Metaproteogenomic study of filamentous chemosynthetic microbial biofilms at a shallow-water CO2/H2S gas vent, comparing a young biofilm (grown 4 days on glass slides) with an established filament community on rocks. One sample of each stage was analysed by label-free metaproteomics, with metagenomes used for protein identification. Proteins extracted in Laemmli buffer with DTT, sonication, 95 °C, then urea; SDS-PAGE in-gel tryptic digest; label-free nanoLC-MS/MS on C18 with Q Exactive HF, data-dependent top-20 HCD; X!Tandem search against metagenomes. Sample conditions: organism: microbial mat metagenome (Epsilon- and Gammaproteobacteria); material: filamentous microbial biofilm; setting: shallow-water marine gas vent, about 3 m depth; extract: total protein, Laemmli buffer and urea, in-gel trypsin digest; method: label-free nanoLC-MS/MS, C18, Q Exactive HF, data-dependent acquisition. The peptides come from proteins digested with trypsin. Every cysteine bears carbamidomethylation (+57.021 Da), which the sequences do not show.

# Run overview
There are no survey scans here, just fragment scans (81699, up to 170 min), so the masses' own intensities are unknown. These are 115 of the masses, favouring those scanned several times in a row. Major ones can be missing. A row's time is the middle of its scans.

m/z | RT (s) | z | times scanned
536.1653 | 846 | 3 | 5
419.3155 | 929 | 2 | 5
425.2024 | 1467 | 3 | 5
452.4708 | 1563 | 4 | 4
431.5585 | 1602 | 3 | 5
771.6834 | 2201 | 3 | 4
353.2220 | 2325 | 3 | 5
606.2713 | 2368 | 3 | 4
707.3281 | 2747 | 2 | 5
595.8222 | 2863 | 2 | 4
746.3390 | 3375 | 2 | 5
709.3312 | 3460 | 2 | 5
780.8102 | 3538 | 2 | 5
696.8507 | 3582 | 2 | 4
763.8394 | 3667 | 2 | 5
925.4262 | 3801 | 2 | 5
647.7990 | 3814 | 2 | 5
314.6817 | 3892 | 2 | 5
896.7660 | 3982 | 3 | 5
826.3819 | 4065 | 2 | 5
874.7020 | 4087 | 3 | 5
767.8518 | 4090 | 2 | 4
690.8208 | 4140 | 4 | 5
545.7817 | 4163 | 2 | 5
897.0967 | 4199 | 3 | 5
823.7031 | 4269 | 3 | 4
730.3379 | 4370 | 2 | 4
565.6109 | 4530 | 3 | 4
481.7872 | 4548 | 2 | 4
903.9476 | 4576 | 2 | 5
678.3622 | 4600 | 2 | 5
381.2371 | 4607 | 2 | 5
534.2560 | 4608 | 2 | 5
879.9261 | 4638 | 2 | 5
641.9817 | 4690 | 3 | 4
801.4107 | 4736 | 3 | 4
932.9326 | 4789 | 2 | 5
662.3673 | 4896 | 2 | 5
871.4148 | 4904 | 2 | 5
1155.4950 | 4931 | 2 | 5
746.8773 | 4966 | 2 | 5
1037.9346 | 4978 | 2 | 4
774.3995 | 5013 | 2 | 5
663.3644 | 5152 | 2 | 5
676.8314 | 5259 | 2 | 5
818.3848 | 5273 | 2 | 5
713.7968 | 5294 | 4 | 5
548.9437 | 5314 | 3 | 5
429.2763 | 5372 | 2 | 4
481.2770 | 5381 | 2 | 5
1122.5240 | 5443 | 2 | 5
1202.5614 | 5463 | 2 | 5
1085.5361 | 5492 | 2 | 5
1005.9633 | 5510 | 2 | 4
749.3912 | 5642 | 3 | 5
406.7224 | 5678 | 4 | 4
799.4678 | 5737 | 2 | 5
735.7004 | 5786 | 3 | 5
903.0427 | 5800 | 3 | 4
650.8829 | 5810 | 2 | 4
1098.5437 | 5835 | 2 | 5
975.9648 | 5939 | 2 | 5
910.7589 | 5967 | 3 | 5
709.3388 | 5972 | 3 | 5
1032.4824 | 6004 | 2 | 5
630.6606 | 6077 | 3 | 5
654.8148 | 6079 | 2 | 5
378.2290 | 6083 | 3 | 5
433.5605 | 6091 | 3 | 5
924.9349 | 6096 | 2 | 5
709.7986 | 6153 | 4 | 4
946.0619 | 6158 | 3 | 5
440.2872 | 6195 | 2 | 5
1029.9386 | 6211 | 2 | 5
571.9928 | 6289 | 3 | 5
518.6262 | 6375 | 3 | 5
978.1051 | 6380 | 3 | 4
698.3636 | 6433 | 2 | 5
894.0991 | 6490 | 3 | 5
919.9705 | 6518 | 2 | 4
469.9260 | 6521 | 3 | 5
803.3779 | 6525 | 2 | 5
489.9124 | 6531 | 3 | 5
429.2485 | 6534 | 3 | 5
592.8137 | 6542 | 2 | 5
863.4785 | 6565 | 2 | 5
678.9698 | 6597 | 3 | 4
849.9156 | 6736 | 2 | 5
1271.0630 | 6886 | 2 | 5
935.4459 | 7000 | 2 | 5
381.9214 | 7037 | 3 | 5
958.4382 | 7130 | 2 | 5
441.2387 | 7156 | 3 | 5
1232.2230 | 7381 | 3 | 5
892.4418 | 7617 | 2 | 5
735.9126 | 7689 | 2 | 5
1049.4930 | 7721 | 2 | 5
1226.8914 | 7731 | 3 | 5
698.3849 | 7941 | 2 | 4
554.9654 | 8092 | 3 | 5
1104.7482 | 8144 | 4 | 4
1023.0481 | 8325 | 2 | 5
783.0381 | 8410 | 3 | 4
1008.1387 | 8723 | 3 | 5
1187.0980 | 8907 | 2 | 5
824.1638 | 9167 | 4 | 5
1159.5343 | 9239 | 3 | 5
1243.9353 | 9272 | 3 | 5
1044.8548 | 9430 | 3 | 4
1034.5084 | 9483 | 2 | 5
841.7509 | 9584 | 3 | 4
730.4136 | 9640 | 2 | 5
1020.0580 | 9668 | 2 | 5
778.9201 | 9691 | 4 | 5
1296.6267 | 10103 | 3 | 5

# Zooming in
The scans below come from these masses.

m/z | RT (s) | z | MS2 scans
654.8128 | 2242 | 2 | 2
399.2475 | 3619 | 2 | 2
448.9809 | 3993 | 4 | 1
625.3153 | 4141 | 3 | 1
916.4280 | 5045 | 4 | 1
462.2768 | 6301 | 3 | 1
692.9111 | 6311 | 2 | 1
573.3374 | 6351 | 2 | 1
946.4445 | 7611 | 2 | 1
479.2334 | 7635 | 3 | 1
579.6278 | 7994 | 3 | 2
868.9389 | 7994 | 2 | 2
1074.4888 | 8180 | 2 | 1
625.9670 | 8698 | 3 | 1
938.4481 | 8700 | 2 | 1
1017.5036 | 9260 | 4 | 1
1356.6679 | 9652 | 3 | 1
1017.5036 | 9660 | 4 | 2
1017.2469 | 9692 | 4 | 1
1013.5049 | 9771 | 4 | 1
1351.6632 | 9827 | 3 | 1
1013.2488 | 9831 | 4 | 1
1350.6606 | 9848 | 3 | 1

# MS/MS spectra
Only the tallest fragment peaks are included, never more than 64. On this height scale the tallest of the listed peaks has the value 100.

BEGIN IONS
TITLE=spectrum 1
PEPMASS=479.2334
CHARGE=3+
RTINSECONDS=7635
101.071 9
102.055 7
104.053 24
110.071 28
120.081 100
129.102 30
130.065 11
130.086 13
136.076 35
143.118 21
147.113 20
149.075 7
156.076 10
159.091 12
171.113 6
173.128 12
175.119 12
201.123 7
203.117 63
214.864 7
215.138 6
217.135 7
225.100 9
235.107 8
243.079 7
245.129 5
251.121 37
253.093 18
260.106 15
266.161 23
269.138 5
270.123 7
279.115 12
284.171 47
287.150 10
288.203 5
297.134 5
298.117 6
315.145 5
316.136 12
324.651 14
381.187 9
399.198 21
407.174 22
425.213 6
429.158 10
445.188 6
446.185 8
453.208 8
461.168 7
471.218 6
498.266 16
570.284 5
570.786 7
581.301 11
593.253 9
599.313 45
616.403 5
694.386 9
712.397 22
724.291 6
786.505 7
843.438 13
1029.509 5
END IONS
Peak assignments: imm(Q) (101.071) | imm(M) (104.053) | imm(H) (110.071) | imm(F) (120.081) | y1-H2O (129.102) | y1-NH3 (130.086) | y1 (147.113) | imm(W) (159.091) | int TV-CO (173.128) | int TV (201.123) | int LT (215.138) | int ML-CO (217.135) | int DH-CO (225.100) | int ML (245.129) | a2 (251.121) | int DH (253.093) | int MQ (260.106) | y2-H2O (266.161) | b2 (279.115) | y2 (284.171) | int QW-CO (287.150) | int QW (315.145) | y3-H2O (381.187) | y3 (399.198) | b3 (407.174) | int MQW (446.185) | int TVDH (453.208) | y4 (498.266) | y9-H2O++ (570.284) | y9-H2O++ isotope (570.786) | y5-H2O (581.301) | b4 (593.253) | y5 (599.313) | y6-H2O (694.386) | y6 (712.397) | b5 (724.291) | y7 (843.438) | y8 (1029.509)
Likeliest peptide: FMQWMLTVDHK (very strong)

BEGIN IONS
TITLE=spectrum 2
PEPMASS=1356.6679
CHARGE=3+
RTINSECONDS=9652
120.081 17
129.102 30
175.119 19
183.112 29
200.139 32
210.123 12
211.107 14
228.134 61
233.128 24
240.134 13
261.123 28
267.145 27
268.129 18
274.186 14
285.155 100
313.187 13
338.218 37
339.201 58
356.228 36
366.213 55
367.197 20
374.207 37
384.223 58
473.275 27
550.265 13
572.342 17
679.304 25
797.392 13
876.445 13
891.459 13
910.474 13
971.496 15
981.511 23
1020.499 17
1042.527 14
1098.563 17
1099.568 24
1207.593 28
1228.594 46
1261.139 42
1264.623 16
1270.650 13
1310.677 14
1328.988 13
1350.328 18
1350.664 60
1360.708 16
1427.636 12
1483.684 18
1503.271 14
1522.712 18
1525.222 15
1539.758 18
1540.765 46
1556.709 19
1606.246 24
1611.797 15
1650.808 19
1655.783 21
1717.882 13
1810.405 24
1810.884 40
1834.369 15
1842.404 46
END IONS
Peak assignments: imm(F) (120.081) | y1 (175.119) | a2 (200.139) | b2-H2O (210.123) | b2-NH3 (211.107) | b2 (228.134) | int PY-CO (233.128) | int PY (261.123) | b3-H2O (267.145) | b3-NH3 (268.129) | y2 (274.186) | b3 (285.155) | a4 (356.228) | b4-H2O (366.213) | b4-NH3 (367.197) | int PYI (374.207) | b4 (384.223) | int VPYI (473.275) | y4 (550.265) | int PYIVV (572.342) | y5 (679.304) | y7 (891.459) | y8 (1020.499) | y10 (1264.623) | p-H2O+++ (1350.328) | p-NH3+++ (1350.664) | y12 (1522.712) | y25++ (1556.709) | y26++ (1606.246) | y13 (1650.808) | y27++ (1655.783)
Likeliest peptide: QVGVPYIVVFLNKEDQLDDEDKEEMLELVEM[Oxidation]EVR as its M+1 isotope (strong)

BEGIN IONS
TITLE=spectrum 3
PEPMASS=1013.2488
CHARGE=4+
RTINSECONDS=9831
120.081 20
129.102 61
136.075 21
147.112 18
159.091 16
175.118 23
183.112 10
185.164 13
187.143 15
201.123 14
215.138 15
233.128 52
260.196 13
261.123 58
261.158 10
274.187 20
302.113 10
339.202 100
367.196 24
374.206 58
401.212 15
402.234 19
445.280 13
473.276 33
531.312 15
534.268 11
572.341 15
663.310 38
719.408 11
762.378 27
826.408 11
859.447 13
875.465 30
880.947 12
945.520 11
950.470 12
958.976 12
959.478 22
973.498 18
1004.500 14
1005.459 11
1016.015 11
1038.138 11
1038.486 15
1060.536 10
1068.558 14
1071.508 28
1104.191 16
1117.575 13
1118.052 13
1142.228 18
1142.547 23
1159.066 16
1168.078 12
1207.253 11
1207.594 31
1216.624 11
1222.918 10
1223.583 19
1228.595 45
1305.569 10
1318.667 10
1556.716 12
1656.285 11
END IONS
Peak assignments: imm(F) (120.081) | imm(Y) (136.075) | y1 (175.118) | a2 (183.112) | y2 (274.187) | a4 (339.202) | b4 (367.196) | int PYI (374.206) | int VPYI (473.276) | y4 (534.268) | int PYIVV (572.341) | y5 (663.310) | int PYIVVF (719.408) | y6 (762.378) | y7 (875.465) | y8 (1004.500) | y16++ (1005.459) | y25+++ (1038.138) | y27+++ (1104.191) | y30+++ (1228.595) | y21++ (1305.569) | y25++ (1556.716)
Likeliest peptide: [Gln->pyro-Glu]-QVGVPYIVVFLNKEDQLDDEDKEEM[Oxidation]LELVEMEVR (strong)

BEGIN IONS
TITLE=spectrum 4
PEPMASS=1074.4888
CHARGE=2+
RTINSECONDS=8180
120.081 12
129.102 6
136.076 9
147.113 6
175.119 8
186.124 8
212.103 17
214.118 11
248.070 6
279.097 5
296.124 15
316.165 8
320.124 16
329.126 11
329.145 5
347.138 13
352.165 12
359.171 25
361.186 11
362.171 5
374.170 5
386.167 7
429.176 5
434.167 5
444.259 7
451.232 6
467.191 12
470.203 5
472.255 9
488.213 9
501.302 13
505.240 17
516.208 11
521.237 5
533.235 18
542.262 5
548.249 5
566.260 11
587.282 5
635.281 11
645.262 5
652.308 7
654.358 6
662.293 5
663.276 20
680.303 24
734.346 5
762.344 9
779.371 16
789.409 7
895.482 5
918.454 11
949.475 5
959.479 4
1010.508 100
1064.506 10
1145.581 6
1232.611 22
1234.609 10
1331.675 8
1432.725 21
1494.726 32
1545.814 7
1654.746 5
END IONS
Peak assignments: imm(F) (120.081) | imm(Y) (136.076) | y1 (175.119) | b2 (248.070) | b3-H2O (329.126) | b3 (347.138) | y9 (949.475) | y10 (1064.506) | y12 (1234.609) | y14 (1494.726) | y15 (1654.746)
Likeliest peptide: CSVFCPYGIDTAEISMAAR (strong)

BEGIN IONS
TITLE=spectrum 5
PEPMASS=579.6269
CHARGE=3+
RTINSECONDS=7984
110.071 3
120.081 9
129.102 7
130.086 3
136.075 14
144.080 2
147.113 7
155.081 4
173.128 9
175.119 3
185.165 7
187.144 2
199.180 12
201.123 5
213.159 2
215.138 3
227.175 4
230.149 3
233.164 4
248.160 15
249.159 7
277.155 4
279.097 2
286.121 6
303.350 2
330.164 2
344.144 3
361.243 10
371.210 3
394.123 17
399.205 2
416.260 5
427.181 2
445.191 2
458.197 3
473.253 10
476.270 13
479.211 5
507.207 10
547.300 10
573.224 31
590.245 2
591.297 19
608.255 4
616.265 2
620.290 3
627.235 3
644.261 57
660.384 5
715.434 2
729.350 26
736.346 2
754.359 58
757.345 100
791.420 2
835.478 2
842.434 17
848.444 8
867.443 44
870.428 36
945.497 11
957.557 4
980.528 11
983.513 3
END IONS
Peak assignments: y1-H2O (129.102) | y1-NH3 (130.086) | imm(Y) (136.075) | y1 (147.113) | int LT-CO (187.144) | int LI-CO (199.180) | int LT (215.138) | int LI (227.175) | y2-H2O (230.149) | y2 (248.160) | int IY-CO (249.159) | int IY (277.155) | int YD (279.097) | int DLT (330.164) | int DDL (344.144) | y3 (361.243) | int YDD (394.123) | int DDLT (445.191) | b4 (458.197) | y4 (476.270) | int IYDD (507.207) | b5 (573.224) | y5 (591.297) | a6 (616.265) | b6-NH3 (627.235) | b6 (644.261) | a7 (729.350) | y6-H2O (736.346) | y6 (754.359) | b7 (757.345) | a8 (842.434) | y7 (867.443) | b8 (870.428) | y8 (980.528) | b9 (983.513)
Likeliest peptide: DRGEDALIIYDDLTK (very strong)

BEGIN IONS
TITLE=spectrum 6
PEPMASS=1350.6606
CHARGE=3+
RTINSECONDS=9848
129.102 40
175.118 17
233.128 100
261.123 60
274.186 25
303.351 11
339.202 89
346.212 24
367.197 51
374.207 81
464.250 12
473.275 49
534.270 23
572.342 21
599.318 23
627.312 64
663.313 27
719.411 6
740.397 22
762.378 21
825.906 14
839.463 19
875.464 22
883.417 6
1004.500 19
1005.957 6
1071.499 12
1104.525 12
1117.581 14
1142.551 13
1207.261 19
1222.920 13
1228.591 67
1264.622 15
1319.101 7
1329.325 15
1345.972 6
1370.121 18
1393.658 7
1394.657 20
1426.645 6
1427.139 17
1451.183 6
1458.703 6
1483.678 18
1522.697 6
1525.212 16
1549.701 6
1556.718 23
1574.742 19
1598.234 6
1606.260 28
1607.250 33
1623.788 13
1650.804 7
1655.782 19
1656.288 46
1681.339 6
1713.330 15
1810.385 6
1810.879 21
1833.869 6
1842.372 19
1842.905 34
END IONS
Same neutral mass as scan 3, at another charge and at about the same time. Recurring here: scan 3's y1, y2, y4, y5, y6, y7, y8 and y25++.
Peak assignments: y1 (175.118) | y2 (274.186) | a4 (339.202) | int VVF (346.212) | b4 (367.197) | int PYI (374.207) | b5 (464.250) | int VPYI (473.275) | y4 (534.270) | int PYIVV (572.342) | a6 (599.318) | b6 (627.312) | y5 (663.313) | int PYIVVF (719.411) | b7 (740.397) | y6 (762.378) | y13++ (825.906) | b8 (839.463) | y7 (875.464) | y14++ (883.417) | y8 (1004.500) | y9 (1117.581) | y10 (1264.622) | p-CH4SO+++ (1329.325) | y11 (1393.658) | y23++ (1426.645) | y23++ isotope (1427.139) | y12-CH4SO (1458.703) | y12 (1522.697) | y25++ (1556.718) | y26++ (1606.260) | y27-CH4SO++ (1623.788) | y13 (1650.804) | y27++ (1655.782) | y27++ isotope (1656.288) | y30-CH4SO++ (1810.385) | y30-CH4SO++ isotope (1810.879) | y30-NH3++ (1833.869) | y30++ (1842.372)
Likeliest peptide: [Gln->pyro-Glu]-QVGVPYIVVFLNKEDQLDDEDKEEM[Oxidation]LELVEMEVR (very strong)

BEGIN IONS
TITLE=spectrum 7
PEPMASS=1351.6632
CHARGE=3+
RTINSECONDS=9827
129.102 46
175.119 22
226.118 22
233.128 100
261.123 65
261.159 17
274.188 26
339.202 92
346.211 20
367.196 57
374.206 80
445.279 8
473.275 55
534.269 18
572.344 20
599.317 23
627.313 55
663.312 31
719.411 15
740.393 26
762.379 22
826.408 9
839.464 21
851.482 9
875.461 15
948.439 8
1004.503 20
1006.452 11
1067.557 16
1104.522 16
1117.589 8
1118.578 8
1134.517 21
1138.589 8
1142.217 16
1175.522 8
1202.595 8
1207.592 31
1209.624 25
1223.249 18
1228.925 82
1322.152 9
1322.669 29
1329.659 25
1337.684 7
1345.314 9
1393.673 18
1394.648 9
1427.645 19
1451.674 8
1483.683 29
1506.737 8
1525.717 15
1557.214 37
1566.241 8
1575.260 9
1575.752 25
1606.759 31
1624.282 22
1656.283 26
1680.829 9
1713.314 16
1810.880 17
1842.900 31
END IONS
Peak assignments: y1 (175.119) | y2 (274.188) | int VVF (346.211) | b4-H2O (367.196) | int PYI (374.206) | int VPYI (473.275) | y4 (534.269) | int PYIVV (572.344) | b6-H2O (627.313) | y5 (663.312) | int PYIVVF (719.411) | b7-H2O (740.393) | y6 (762.379) | b8-H2O (839.464) | y7 (875.461) | y8 (1004.503) | y9 (1117.589) | p-H2O+++ (1345.314) | b24-H2O++ (1393.673)
Likeliest peptide: Q[Deamidated]VGVPYIVVFLNKEDQLDDEDKEEMLELVEMEVR as its M+1 isotope (weak); else QVGVPYIVVFLN[Deamidated]KEDQLDDEDKEEMLELVEMEVR as its M+1 isotope (very weak)

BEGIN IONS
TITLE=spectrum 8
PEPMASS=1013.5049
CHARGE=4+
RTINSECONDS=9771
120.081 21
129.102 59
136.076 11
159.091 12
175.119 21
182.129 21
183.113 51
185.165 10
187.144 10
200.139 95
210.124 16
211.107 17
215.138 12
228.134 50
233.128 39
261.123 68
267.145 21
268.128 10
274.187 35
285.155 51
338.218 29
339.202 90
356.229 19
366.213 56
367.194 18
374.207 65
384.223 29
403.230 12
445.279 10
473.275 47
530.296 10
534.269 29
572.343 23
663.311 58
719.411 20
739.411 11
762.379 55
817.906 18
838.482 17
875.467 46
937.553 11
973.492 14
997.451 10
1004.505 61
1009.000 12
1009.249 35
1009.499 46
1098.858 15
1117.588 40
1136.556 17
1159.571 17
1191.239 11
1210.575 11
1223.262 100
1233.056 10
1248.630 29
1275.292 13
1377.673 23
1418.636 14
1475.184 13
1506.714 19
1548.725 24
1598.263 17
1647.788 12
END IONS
Compared with scan 3, the neutral mass is about 1.02 Da heavier. The peaks in common include scan 3's y1, y2, y4, y5, y6, y7 and y8.
Peak assignments: imm(F) (120.081) | imm(Y) (136.076) | y1 (175.119) | a2 (200.139) | b2-H2O (210.124) | b2-NH3 (211.107) | b2 (228.134) | int PY-CO (233.128) | int PY (261.123) | b3-H2O (267.145) | b3-NH3 (268.128) | y2 (274.187) | b3 (285.155) | a4 (356.229) | b4-H2O (366.213) | b4-NH3 (367.194) | int PYI (374.207) | b4 (384.223) | y3 (403.230) | int VPYI (473.275) | y4 (534.269) | int PYIVV (572.343) | y5 (663.311) | int PYIVVF (719.411) | b7-H2O (739.411) | y6 (762.379) | y13++ (817.906) | b8-H2O (838.482) | y7 (875.467) | b9-H2O (937.553) | y16++ (997.451) | y8 (1004.505) | p-H2O++++ (1009.000) | p-NH3++++ (1009.249) | p-NH3++++ isotope (1009.499) | y27+++ (1098.858) | y9 (1117.588) | y28+++ (1136.556) | y30+++ (1223.262) | y20++ (1233.056) | y10 (1248.630) | y32+++ (1275.292) | y11 (1377.673) | y23++ (1418.636) | y24++ (1475.184) | y12 (1506.714) | y25++ (1548.725) | y26++ (1598.263) | y27++ (1647.788)
Likeliest peptide: QVGVPYIVVFLNKEDQLDDEDKEEMLELVEMEVR (very strong)

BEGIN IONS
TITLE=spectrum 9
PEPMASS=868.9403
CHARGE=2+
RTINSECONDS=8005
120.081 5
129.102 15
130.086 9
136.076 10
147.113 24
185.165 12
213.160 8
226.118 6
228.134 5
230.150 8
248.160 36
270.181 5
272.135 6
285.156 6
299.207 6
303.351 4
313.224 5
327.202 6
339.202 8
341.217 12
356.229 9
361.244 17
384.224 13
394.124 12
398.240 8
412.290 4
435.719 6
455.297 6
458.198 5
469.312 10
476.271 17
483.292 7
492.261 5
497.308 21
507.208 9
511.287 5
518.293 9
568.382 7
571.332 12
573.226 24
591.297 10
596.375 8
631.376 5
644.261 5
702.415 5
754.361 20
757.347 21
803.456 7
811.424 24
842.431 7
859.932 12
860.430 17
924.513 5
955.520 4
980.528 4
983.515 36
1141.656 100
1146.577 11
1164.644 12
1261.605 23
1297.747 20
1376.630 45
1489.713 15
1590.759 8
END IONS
Same neutral mass as scan 5, in a different charge state and at about the same time. The peaks in common include that scan's b9, y1, y2, y3, y4, y5, y6 and y8.
Peak assignments: y1-H2O (129.102) | y1-NH3 (130.086) | imm(Y) (136.076) | y1 (147.113) | y2-H2O (230.150) | y2 (248.160) | b2 (272.135) | y3 (361.244) | int YDD (394.124) | b8++ (435.719) | b4 (458.198) | y4 (476.271) | b9++ (492.261) | int IYDD (507.208) | b5 (573.226) | y5 (591.297) | b6 (644.261) | y6 (754.361) | b7 (757.347) | y14++ (811.424) | p-H2O++ (859.932) | p-NH3++ (860.430) | a9 (955.520) | y8 (980.528) | b9 (983.515) | b10 (1146.577) | y10 (1164.644) | b11 (1261.605) | b12 (1376.630) | b13 (1489.713) | b14 (1590.759)
Likeliest peptide: DRGEDALIIYDDLTK (very strong)

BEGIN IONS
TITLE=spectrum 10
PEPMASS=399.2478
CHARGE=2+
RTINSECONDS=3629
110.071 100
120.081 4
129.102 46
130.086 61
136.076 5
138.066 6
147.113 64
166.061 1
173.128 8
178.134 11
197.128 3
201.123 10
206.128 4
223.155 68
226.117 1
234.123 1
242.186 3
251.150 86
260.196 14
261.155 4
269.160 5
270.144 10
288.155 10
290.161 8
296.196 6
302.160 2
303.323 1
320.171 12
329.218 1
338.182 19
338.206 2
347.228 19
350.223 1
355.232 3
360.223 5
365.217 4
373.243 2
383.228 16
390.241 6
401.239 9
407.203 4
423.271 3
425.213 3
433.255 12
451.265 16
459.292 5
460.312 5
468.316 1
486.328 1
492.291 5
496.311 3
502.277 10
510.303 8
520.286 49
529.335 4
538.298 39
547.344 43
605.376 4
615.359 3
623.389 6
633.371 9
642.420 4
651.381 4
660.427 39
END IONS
Peak assignments: imm(H) (110.071) | y1-H2O (129.102) | y1-NH3 (130.086) | y1 (147.113) | int LS-CO (173.128) | int LS (201.123) | a2 (223.155) | y2-H2O (242.186) | b2 (251.150) | y2 (260.196) | int SLS-H2O (270.144) | int SLS (288.155) | b3-H2O (320.171) | y3-H2O (329.218) | b3 (338.182) | y3 (347.228) | p-H2O++ (390.241) | int LSLS (401.239) | a4 (423.271) | b4-H2O (433.255) | b4 (451.265) | y4 (460.312) | a5 (510.303) | b5-H2O (520.286) | y5-H2O (529.335) | b5 (538.298) | y5 (547.344) | a6 (623.389) | b6-H2O (633.371) | y6-H2O (642.420) | b6 (651.381) | y6 (660.427)
Likeliest peptide: HLSLSIK (very strong)

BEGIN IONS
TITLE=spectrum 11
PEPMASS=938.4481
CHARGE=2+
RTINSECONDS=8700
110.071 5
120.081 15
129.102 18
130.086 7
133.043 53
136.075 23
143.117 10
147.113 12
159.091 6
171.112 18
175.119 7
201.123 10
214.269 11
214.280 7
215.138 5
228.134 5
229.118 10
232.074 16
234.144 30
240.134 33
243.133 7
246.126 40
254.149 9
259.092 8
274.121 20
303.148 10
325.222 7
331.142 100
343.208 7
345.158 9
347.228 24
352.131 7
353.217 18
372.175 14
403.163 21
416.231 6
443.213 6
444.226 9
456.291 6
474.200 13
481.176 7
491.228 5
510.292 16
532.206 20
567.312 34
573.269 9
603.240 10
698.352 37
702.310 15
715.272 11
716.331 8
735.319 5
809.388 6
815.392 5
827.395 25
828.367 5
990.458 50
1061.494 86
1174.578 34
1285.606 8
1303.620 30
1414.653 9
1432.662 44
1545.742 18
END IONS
Peak assignments: y1-H2O (129.102) | y1-NH3 (130.086) | imm(C(cam)) (133.043) | imm(Y) (136.075) | a2 (143.117) | y1 (147.113) | b2 (171.112) | int IS (201.123) | int IE-CO (215.138) | int AC (232.074) | y2 (234.144) | int IE (243.133) | int CI-CO (246.126) | int EE (259.092) | int CI (274.121) | a3 (303.148) | b3 (331.142) | int ACI (345.158) | y3 (347.228) | int MGY (352.131) | int IEE (372.175) | int CIE (403.163) | a4 (416.231) | int EEIA (443.213) | b4 (444.226) | int ACIE (474.200) | int YEMG (481.176) | y4 (510.292) | int CIEE (532.206) | y5 (567.312) | b5 (573.269) | y6 (698.352) | b6 (702.310) | y7-H2O (809.388) | b7 (815.392) | y7 (827.395) | y8 (990.458) | y9 (1061.494) | y10 (1174.578) | y11-H2O (1285.606) | y11 (1303.620) | y12-H2O (1414.653) | y12 (1432.662) | y13 (1545.742)
Likeliest peptide: VACIEEIAYEMGYISK (weak); else VACLEEIAYEMGYISK (weak)
Mass alone cannot separate the I and L versions.

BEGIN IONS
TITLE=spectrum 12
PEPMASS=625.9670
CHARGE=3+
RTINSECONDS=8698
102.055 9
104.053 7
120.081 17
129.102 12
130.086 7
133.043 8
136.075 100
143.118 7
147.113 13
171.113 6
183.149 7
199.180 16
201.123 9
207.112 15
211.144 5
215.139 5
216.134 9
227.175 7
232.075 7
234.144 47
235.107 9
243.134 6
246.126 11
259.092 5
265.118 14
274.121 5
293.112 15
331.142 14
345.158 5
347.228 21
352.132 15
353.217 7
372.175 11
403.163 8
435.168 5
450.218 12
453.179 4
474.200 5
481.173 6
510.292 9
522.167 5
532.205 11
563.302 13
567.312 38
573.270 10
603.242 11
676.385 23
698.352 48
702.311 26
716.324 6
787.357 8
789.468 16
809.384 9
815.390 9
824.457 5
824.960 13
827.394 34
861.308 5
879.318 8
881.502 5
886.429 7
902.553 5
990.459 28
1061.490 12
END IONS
Peak assignments: imm(E) (102.055) | imm(M) (104.053) | y1-H2O (129.102) | y1-NH3 (130.086) | imm(C(cam)) (133.043) | imm(Y) (136.075) | a2 (143.118) | y1 (147.113) | b2 (171.113) | int IS (201.123) | int AY-CO (207.112) | int IE-CO (215.139) | y2-H2O (216.134) | int AC (232.075) | y2 (234.144) | int AY (235.107) | int IE (243.134) | int CI-CO (246.126) | int EE (259.092) | int YE-CO (265.118) | int CI (274.121) | int YE (293.112) | b3 (331.142) | int ACI (345.158) | y3 (347.228) | int MGY (352.132) | int IEE (372.175) | int CIE (403.163) | int ACIE (474.200) | int YEMG (481.173) | y4 (510.292) | int CIEE (532.205) | y5 (567.312) | b5 (573.270) | y6 (698.352) | b6 (702.311) | y7-H2O (809.384) | b7 (815.390) | y7 (827.394) | b8 (886.429) | y8 (990.459) | y9 (1061.490)
Likeliest peptide: VACIEEIAYEMGYISK (weak); else VACLEEIAYEMGYISK (weak)
Mass alone cannot separate the I and L versions.

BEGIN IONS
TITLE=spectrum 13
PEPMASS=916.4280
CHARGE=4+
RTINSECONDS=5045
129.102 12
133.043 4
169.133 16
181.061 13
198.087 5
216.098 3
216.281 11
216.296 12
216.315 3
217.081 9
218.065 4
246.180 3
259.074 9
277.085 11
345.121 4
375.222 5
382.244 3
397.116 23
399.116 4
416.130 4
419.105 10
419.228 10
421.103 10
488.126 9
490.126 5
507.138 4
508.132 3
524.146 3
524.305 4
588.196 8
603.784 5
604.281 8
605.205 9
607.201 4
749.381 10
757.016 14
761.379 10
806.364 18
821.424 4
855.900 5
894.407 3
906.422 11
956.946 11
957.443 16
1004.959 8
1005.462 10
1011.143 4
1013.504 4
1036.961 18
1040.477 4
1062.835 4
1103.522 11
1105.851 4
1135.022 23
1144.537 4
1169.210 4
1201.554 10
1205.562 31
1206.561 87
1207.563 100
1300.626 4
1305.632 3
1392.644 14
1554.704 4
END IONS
Peak assignments: y1-H2O (129.102) | imm(C(cam)) (133.043) | b3-H2O (198.087) | b3 (216.098) | int SE (217.081) | y2 (246.180) | y3 (375.222) | int GVKP (382.244) | y11-NH3++ (604.281) | y21+++ (757.016) | y15++ (806.364) | y16++ (855.900) | y17++ (906.422) | y18++ (956.946) | y18++ isotope (957.443) | y19-CH4SO++ (1004.959) | y9-NH3 (1005.462) | b11 (1013.504) | y19++ (1036.961) | y21++ (1135.022) | y11-NH3 (1207.563) | b14 (1392.644) | y14 (1554.704)
Likeliest peptide: ASGMEGVKPGVYSEPVCTTVGSQDTTGAM[Oxidation]TRDEVK as its M+2 isotope (strong)

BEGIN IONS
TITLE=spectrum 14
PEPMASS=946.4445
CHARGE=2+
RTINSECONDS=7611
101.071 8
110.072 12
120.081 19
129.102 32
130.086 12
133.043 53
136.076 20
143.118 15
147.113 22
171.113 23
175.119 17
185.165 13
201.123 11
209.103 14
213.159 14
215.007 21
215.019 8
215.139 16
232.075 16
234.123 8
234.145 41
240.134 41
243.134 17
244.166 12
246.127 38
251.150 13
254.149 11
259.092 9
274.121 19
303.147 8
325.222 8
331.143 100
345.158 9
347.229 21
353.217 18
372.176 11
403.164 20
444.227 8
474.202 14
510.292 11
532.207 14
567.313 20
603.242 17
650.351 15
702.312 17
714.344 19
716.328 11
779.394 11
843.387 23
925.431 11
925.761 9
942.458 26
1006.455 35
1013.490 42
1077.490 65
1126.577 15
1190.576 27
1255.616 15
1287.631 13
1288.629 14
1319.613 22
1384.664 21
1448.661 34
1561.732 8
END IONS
Peak assignments: y1-H2O (129.102) | y1-NH3 (130.086) | imm(C(cam)) (133.043) | imm(Y) (136.076) | a2 (143.118) | y1 (147.113) | b2 (171.113) | int IS (201.123) | int IE-CO (215.139) | int AC (232.075) | y2 (234.145) | int IE (243.134) | int CI-CO (246.127) | int EE (259.092) | int CI (274.121) | a3 (303.147) | b3 (331.143) | int ACI (345.158) | y3 (347.229) | int IEE (372.176) | int CIE (403.164) | b4 (444.227) | int ACIE (474.202) | y4 (510.292) | int CIEE (532.207) | y5 (567.313) | y6-CH4SO (650.351) | b6 (702.312) | y6 (714.344) | y7-CH4SO (779.394) | y7 (843.387) | y8-CH4SO (942.458) | y8 (1006.455) | y9-CH4SO (1013.490) | y9 (1077.490) | y10-CH4SO (1126.577) | y10 (1190.576) | y11-CH4SO (1255.616) | y11 (1319.613) | y12-CH4SO (1384.664) | y12 (1448.661) | y13 (1561.732)
Likeliest peptide: VACIEEIAYEM[Oxidation]GYISK (weak); else VACLEEIAYEM[Oxidation]GYISK (weak)
Mass alone cannot separate the I and L versions.

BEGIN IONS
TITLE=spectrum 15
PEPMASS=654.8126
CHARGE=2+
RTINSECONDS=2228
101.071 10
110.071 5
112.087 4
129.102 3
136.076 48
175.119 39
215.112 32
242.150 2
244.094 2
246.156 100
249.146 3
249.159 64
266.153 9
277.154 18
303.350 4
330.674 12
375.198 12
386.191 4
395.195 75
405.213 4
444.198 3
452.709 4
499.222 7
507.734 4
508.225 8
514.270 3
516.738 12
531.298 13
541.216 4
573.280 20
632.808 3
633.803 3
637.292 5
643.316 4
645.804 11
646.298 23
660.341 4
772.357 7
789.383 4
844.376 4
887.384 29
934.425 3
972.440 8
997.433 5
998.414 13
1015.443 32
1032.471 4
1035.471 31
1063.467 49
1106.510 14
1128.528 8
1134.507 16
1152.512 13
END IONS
Peak assignments: imm(Q) (101.071) | imm(R-NH3) (112.087) | imm(Y) (136.076) | y1 (175.119) | int LQ (242.150) | int QD (244.094) | y2 (246.156) | a2 (249.159) | b2 (277.154) | y5++ (330.674) | y3 (375.198) | y6-H2O++ (386.191) | y6++ (395.195) | b3 (405.213) | y7-NH3++ (444.198) | y7++ (452.709) | y8-H2O++ (507.734) | y8-NH3++ (508.225) | y4-NH3 (514.270) | y8++ (516.738) | y4 (531.298) | y9++ (573.280) | y5-NH3 (643.316) | p-H2O++ (645.804) | p-NH3++ (646.298) | y5 (660.341) | y6-NH3 (772.357) | y6 (789.383) | y7-NH3 (887.384) | b7 (934.425) | y8-NH3 (1015.443) | y8 (1032.471) | a8 (1035.471) | b8 (1063.467) | a9 (1106.510) | y9-NH3 (1128.528) | b9 (1134.507)
Likeliest peptide: YLQDEEREAR (very strong)

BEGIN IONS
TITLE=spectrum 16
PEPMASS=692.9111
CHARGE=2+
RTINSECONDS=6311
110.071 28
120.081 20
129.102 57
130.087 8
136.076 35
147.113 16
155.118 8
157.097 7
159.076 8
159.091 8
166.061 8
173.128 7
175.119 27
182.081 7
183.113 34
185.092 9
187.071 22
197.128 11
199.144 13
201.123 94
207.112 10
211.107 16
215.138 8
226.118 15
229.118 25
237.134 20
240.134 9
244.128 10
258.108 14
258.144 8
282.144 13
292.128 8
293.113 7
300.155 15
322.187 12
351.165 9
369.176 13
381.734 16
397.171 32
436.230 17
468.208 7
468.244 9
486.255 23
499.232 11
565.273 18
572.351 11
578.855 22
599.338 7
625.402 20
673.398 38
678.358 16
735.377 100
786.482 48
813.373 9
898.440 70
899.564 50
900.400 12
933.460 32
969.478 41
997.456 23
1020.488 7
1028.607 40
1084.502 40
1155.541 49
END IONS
Peak assignments: y1 (175.119) | a2 (201.123) | b2-H2O (211.107) | b2 (229.118) | b4-H2O (468.244) | b4 (486.255) | y5 (572.351) | y10++ (578.855) | b5 (599.338) | y6 (673.398) | y7 (786.482) | y8 (899.564) | y9 (1028.607)
Likeliest peptide: LDKELLTNVALR (very strong)
Likely also present: EVADAYGLENFR, 2+, precursor 692.33. Ions: b3 (300.155) | y2 (322.187) | y3 (436.230) | y4 (565.273) | y5 (678.358) | y6 (735.377) | y7 (898.440) | y8 (969.478) | y9 (1084.502) | y10 (1155.541)

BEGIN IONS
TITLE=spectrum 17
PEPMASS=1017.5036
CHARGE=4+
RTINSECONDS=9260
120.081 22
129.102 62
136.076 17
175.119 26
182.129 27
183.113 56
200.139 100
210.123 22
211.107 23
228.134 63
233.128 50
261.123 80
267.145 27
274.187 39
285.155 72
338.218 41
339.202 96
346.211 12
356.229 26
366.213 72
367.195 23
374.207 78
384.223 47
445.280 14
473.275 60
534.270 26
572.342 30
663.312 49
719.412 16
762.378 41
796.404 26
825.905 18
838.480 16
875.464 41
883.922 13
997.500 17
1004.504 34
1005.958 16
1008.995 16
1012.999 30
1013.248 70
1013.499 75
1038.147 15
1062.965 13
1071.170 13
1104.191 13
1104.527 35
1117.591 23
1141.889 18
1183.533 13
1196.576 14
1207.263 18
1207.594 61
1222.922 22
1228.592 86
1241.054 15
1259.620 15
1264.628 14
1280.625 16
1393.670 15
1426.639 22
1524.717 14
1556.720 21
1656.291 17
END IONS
Against scan 8, this peptide measures about 15.99 Da heavier. Recurring here: scan 8's y1, y2, y4, y5, y6, y7, y8 and y9. Moved by the same mass, divided by the ion's charge: scan 8's y10 to 1264.628, y11 to 1393.670, y13++ to 825.905, y20++ to 1241.054, y23++ to 1426.639.
Peak assignments: imm(F) (120.081) | imm(Y) (136.076) | y1 (175.119) | a2 (200.139) | b2-H2O (210.123) | b2-NH3 (211.107) | b2 (228.134) | int PY-CO (233.128) | int PY (261.123) | b3-H2O (267.145) | y2 (274.187) | b3 (285.155) | int VVF (346.211) | a4 (356.229) | b4-H2O (366.213) | b4-NH3 (367.195) | int PYI (374.207) | b4 (384.223) | int VPYI (473.275) | y4 (534.270) | int PYIVV (572.342) | y5 (663.312) | int PYIVVF (719.412) | y6 (762.378) | y13++ (825.905) | b8-H2O (838.480) | y7 (875.464) | y8 (1004.504) | p-H2O++++ (1012.999) | p-NH3++++ (1013.248) | p-NH3++++ isotope (1013.499) | y25+++ (1038.147) | y17++ (1062.965) | y26+++ (1071.170) | y27+++ (1104.191) | y27+++ isotope (1104.527) | y9 (1117.591) | y28+++ (1141.889) | y19++ (1183.533) | y30+++ (1228.592) | y20++ (1241.054) | y10 (1264.628) | y32+++ (1280.625) | y11 (1393.670) | y23++ (1426.639) | y25-CH4SO++ (1524.717) | y25++ (1556.720)
Likeliest peptide: QVGVPYIVVFLNKEDQLDDEDKEEM[Oxidation]LELVEMEVR (very strong)

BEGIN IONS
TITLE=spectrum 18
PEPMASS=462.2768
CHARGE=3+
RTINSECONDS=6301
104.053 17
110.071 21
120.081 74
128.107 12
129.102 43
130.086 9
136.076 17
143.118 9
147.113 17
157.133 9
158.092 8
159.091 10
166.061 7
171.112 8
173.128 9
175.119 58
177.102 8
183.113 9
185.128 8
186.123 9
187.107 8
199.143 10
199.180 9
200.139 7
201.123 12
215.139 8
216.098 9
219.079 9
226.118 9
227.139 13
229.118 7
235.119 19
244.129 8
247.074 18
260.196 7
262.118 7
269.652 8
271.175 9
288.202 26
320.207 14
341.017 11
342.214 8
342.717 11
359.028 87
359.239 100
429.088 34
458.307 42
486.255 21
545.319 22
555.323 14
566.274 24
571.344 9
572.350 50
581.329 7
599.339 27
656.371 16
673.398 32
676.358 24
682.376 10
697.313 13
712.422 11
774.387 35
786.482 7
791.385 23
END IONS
Same neutral mass as scan 16, in a different charge state and at about the same time. Shared peaks include that scan's b2, b4, b5, y1, y5, y6 and y7.
Peak assignments: y1-NH3 (158.092) | y1 (175.119) | a2 (201.123) | b2 (229.118) | b4-NH3++ (235.119) | y2-NH3 (271.175) | y2 (288.202) | y3-NH3 (342.214) | y3 (359.239) | y4 (458.307) | b4 (486.255) | y5-NH3 (555.323) | a5 (571.344) | y5 (572.350) | b5-H2O (581.329) | b5 (599.339) | y6-NH3 (656.371) | y6 (673.398) | b6 (712.422) | y7 (786.482)
Likeliest peptide: LDKELLTNVALR (very strong)

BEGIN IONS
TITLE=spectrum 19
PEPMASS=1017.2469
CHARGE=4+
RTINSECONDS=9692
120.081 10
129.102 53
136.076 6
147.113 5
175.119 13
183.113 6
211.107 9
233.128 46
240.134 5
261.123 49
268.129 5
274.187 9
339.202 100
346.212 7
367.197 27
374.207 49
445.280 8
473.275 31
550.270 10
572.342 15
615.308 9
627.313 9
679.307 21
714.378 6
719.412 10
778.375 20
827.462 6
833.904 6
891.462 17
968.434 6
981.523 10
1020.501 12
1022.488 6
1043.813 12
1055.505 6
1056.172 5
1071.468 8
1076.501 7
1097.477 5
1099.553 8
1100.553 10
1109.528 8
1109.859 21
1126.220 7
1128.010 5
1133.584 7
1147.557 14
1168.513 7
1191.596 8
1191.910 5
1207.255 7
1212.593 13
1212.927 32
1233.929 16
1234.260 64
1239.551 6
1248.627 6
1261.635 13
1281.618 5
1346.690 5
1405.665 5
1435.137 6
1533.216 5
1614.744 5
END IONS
Compared with scan 3, the neutral mass is about 15.99 Da heavier. The peaks in common include that scan's b4, y1 and y2. Shifted by that mass: scan 3's y4 to 550.270, y5 to 679.307, y6 to 778.375, y7 to 891.462, y8 to 1020.501.
Peak assignments: imm(F) (120.081) | imm(Y) (136.076) | y1 (175.119) | a2 (183.113) | b2 (211.107) | a3 (240.134) | b3 (268.129) | y2 (274.187) | a4 (339.202) | int VVF (346.212) | b4 (367.197) | int PYI (374.207) | int VPYI (473.275) | y4 (550.270) | int PYIVV (572.342) | y5-CH4SO (615.308) | b6 (627.313) | y5 (679.307) | y6-CH4SO (714.378) | int PYIVVF (719.412) | y6 (778.375) | y7-CH4SO (827.462) | y13++ (833.904) | y7 (891.462) | y8 (1020.501) | y26+++ (1076.501) | y27+++ (1109.528) | y27+++ isotope (1109.859) | y9 (1133.584) | y30+++ (1233.929) | y30+++ isotope (1234.260)
Likeliest peptide: [Gln->pyro-Glu]-QVGVPYIVVFLNKEDQLDDEDKEEM[Oxidation]LELVEM[Oxidation]EVR (strong)

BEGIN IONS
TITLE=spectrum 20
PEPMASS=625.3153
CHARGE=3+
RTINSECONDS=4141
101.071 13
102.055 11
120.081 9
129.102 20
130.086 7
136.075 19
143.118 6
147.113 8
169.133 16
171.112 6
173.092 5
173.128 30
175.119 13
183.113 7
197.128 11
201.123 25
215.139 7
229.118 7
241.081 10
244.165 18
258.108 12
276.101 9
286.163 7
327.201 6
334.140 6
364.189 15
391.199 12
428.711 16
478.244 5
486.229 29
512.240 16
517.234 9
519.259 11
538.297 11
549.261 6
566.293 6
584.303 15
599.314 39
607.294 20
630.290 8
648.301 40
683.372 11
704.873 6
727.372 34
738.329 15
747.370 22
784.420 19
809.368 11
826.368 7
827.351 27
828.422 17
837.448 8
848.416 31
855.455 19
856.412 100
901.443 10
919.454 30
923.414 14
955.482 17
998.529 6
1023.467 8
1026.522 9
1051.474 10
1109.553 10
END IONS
Peak assignments: imm(Q) (101.071) | imm(E) (102.055) | b2-NH3++ (120.081) | y1-H2O (129.102) | y1-NH3 (130.086) | int VA-CO (143.118) | y1 (147.113) | int VA (171.112) | int AT (173.092) | int DI (229.118) | y2 (244.165) | int QE (258.108) | int QM[Oxidation] (276.101) | y3-CH4SO (327.201) | b6++ (364.189) | y3 (391.199) | b7++ (428.711) | b8++ (478.244) | b4 (486.229) | y4 (519.259) | y5-CH4SO (584.303) | b5 (599.314) | y5-H2O (630.290) | y5 (648.301) | y6-CH4SO (683.372) | b6 (727.372) | y6 (747.370) | y7-CH4SO (784.420) | a7 (828.422) | y7 (848.416) | y8-CH4SO (855.455) | b7 (856.412) | y8-H2O (901.443) | y8 (919.454) | b8 (955.482) | a9 (998.529) | b9 (1026.522) | b10-H2O (1109.553)
Likeliest peptide: VRDDIQEVATVEQM[Oxidation]PK (very strong)
Likely also present: SIQNAMGFNNR, 2+, precursor 626.30. Ions: y1 (175.119) | b2 (201.123) | y5 (607.294) | y6 (738.329) | y7 (809.368) | y8 (923.414) | y9 (1051.474)

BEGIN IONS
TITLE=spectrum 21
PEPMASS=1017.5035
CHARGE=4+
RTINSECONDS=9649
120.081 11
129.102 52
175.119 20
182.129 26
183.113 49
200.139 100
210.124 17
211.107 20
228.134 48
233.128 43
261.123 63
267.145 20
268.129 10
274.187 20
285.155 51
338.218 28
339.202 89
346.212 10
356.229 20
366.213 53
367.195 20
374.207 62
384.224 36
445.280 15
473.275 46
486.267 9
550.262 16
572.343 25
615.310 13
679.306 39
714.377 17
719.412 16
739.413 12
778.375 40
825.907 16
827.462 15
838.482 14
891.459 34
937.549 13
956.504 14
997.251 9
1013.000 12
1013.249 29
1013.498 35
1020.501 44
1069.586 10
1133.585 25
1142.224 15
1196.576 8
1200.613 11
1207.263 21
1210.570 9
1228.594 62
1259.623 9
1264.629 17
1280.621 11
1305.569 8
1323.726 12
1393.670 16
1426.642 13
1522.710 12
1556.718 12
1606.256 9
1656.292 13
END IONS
Same precursor as scan 17, but 6 min later. A modification may sit on another residue here, which would move the fragments between the two sites. The peaks in common include scan 17's y2, y10, y11, y13++, y23++, y25++, y30+++ and y32+++.
Peak assignments: imm(F) (120.081) | y1 (175.119) | a2 (200.139) | b2-H2O (210.124) | b2-NH3 (211.107) | b2 (228.134) | int PY-CO (233.128) | int PY (261.123) | b3-H2O (267.145) | b3-NH3 (268.129) | y2 (274.187) | b3 (285.155) | int VVF (346.212) | a4 (356.229) | b4-H2O (366.213) | b4-NH3 (367.195) | int PYI (374.207) | b4 (384.224) | int VPYI (473.275) | y4-CH4SO (486.267) | y4 (550.262) | int PYIVV (572.343) | y5-CH4SO (615.310) | y5 (679.306) | y6-CH4SO (714.377) | int PYIVVF (719.412) | b7-H2O (739.413) | y6 (778.375) | y13++ (825.907) | y7-CH4SO (827.462) | b8-H2O (838.482) | y7 (891.459) | b9-H2O (937.549) | y8-CH4SO (956.504) | p-H2O++++ (1013.000) | p-NH3++++ (1013.249) | p-NH3++++ isotope (1013.498) | y8 (1020.501) | y9-CH4SO (1069.586) | y9 (1133.585) | y30+++ (1228.594) | y10 (1264.629) | y32+++ (1280.621) | y21++ (1305.569) | y11 (1393.670) | y23++ (1426.642) | y12 (1522.710) | y25++ (1556.718) | y26++ (1606.256)
Likeliest peptide: QVGVPYIVVFLNKEDQLDDEDKEEMLELVEM[Oxidation]EVR (very strong)

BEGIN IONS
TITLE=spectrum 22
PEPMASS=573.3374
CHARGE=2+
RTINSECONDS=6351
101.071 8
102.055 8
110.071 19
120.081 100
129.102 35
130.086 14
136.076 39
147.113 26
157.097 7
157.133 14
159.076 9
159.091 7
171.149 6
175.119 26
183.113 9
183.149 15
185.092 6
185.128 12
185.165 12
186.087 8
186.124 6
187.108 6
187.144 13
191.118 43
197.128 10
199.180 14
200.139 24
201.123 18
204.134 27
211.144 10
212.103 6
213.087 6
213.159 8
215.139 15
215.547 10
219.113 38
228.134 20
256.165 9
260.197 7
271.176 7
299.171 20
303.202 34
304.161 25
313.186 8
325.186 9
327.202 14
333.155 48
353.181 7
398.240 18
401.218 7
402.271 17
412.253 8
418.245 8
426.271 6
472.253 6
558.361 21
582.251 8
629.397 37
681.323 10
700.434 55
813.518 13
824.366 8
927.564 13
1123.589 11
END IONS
Peak assignments: imm(F) (120.081) | y1-H2O (129.102) | y1-NH3 (130.086) | y1 (147.113) | int GV (157.097) | int LA-CO (157.133) | int LA (185.128) | int AN (186.087) | y2-H2O (186.124) | y2-NH3 (187.108) | a2 (191.118) | int NL-CO (200.139) | y2 (204.134) | b2 (219.113) | int NL (228.134) | int LAA (256.165) | int ANL (299.171) | y3 (303.202) | int LAAG (313.186) | int AGVV (327.202) | b3 (333.155) | y4 (402.271) | y6 (558.361) | y7 (629.397) | y8 (700.434) | y9 (813.518) | y10 (927.564)
Likeliest peptide: FANLAAGVVVGK (very strong)

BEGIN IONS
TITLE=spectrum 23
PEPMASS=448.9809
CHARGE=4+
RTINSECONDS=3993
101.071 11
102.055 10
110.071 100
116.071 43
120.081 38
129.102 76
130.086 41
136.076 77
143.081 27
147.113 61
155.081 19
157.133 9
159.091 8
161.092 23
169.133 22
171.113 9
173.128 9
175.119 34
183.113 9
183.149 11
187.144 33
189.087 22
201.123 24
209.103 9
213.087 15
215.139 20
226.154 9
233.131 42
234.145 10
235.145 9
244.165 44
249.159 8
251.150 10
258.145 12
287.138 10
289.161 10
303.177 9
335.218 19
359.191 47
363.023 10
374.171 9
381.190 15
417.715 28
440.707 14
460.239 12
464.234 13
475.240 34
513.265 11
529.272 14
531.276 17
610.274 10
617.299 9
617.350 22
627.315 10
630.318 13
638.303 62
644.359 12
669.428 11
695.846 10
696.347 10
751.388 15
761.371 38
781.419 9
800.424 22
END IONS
Peak assignments: imm(Q) (101.071) | imm(H) (110.071) | y1-H2O (129.102) | y1-NH3 (130.086) | y1 (147.113) | a2 (161.092) | b2 (189.087) | y3 (359.191) | y4 (460.239) | y12+++ (464.234) | y5-H2O (513.265) | y5 (531.276) | y11++ (627.315) | y6 (644.359) | y12++ (695.846) | y12++ isotope (696.347) | y7 (781.419)
Likeliest peptide: STTLHACLQHIATPDK (very strong)

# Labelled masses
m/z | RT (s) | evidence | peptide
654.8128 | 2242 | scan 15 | YLQDEEREAR
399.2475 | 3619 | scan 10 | HLSLSIK
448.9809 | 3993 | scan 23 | STTLHACLQHIATPDK
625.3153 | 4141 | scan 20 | VRDDIQEVATVEQM[Oxidation]PK
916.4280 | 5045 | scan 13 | ASGMEGVKPGVYSEPVCTTVGSQDTTGAM[Oxidation]TRDEVK as its M+2 isotope
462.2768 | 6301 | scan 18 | LDKELLTNVALR
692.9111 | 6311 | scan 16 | LDKELLTNVALR
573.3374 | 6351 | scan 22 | FANLAAGVVVGK
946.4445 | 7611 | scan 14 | VACIEEIAYEM[Oxidation]GYISK (I or L uncertain)
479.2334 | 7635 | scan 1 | FMQWMLTVDHK
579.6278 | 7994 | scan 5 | DRGEDALIIYDDLTK
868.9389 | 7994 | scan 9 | DRGEDALIIYDDLTK
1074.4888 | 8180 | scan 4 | CSVFCPYGIDTAEISMAAR
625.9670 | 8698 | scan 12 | VACIEEIAYEMGYISK (I or L uncertain)
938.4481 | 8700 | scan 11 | VACIEEIAYEMGYISK (I or L uncertain)
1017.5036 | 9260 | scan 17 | QVGVPYIVVFLNKEDQLDDEDKEEM[Oxidation]LELVEMEVR
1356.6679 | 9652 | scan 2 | QVGVPYIVVFLNKEDQLDDEDKEEMLELVEM[Oxidation]EVR as its M+1 isotope
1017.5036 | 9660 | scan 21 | QVGVPYIVVFLNKEDQLDDEDKEEMLELVEM[Oxidation]EVR
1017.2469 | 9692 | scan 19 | [Gln->pyro-Glu]-QVGVPYIVVFLNKEDQLDDEDKEEM[Oxidation]LELVEM[Oxidation]EVR
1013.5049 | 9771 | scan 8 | QVGVPYIVVFLNKEDQLDDEDKEEMLELVEMEVR
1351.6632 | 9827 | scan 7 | Q[Deamidated]VGVPYIVVFLNKEDQLDDEDKEEMLELVEMEVR as its M+1 isotope (uncertain)
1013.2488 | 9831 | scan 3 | [Gln->pyro-Glu]-QVGVPYIVVFLNKEDQLDDEDKEEM[Oxidation]LELVEMEVR
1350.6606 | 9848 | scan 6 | [Gln->pyro-Glu]-QVGVPYIVVFLNKEDQLDDEDKEEM[Oxidation]LELVEMEVR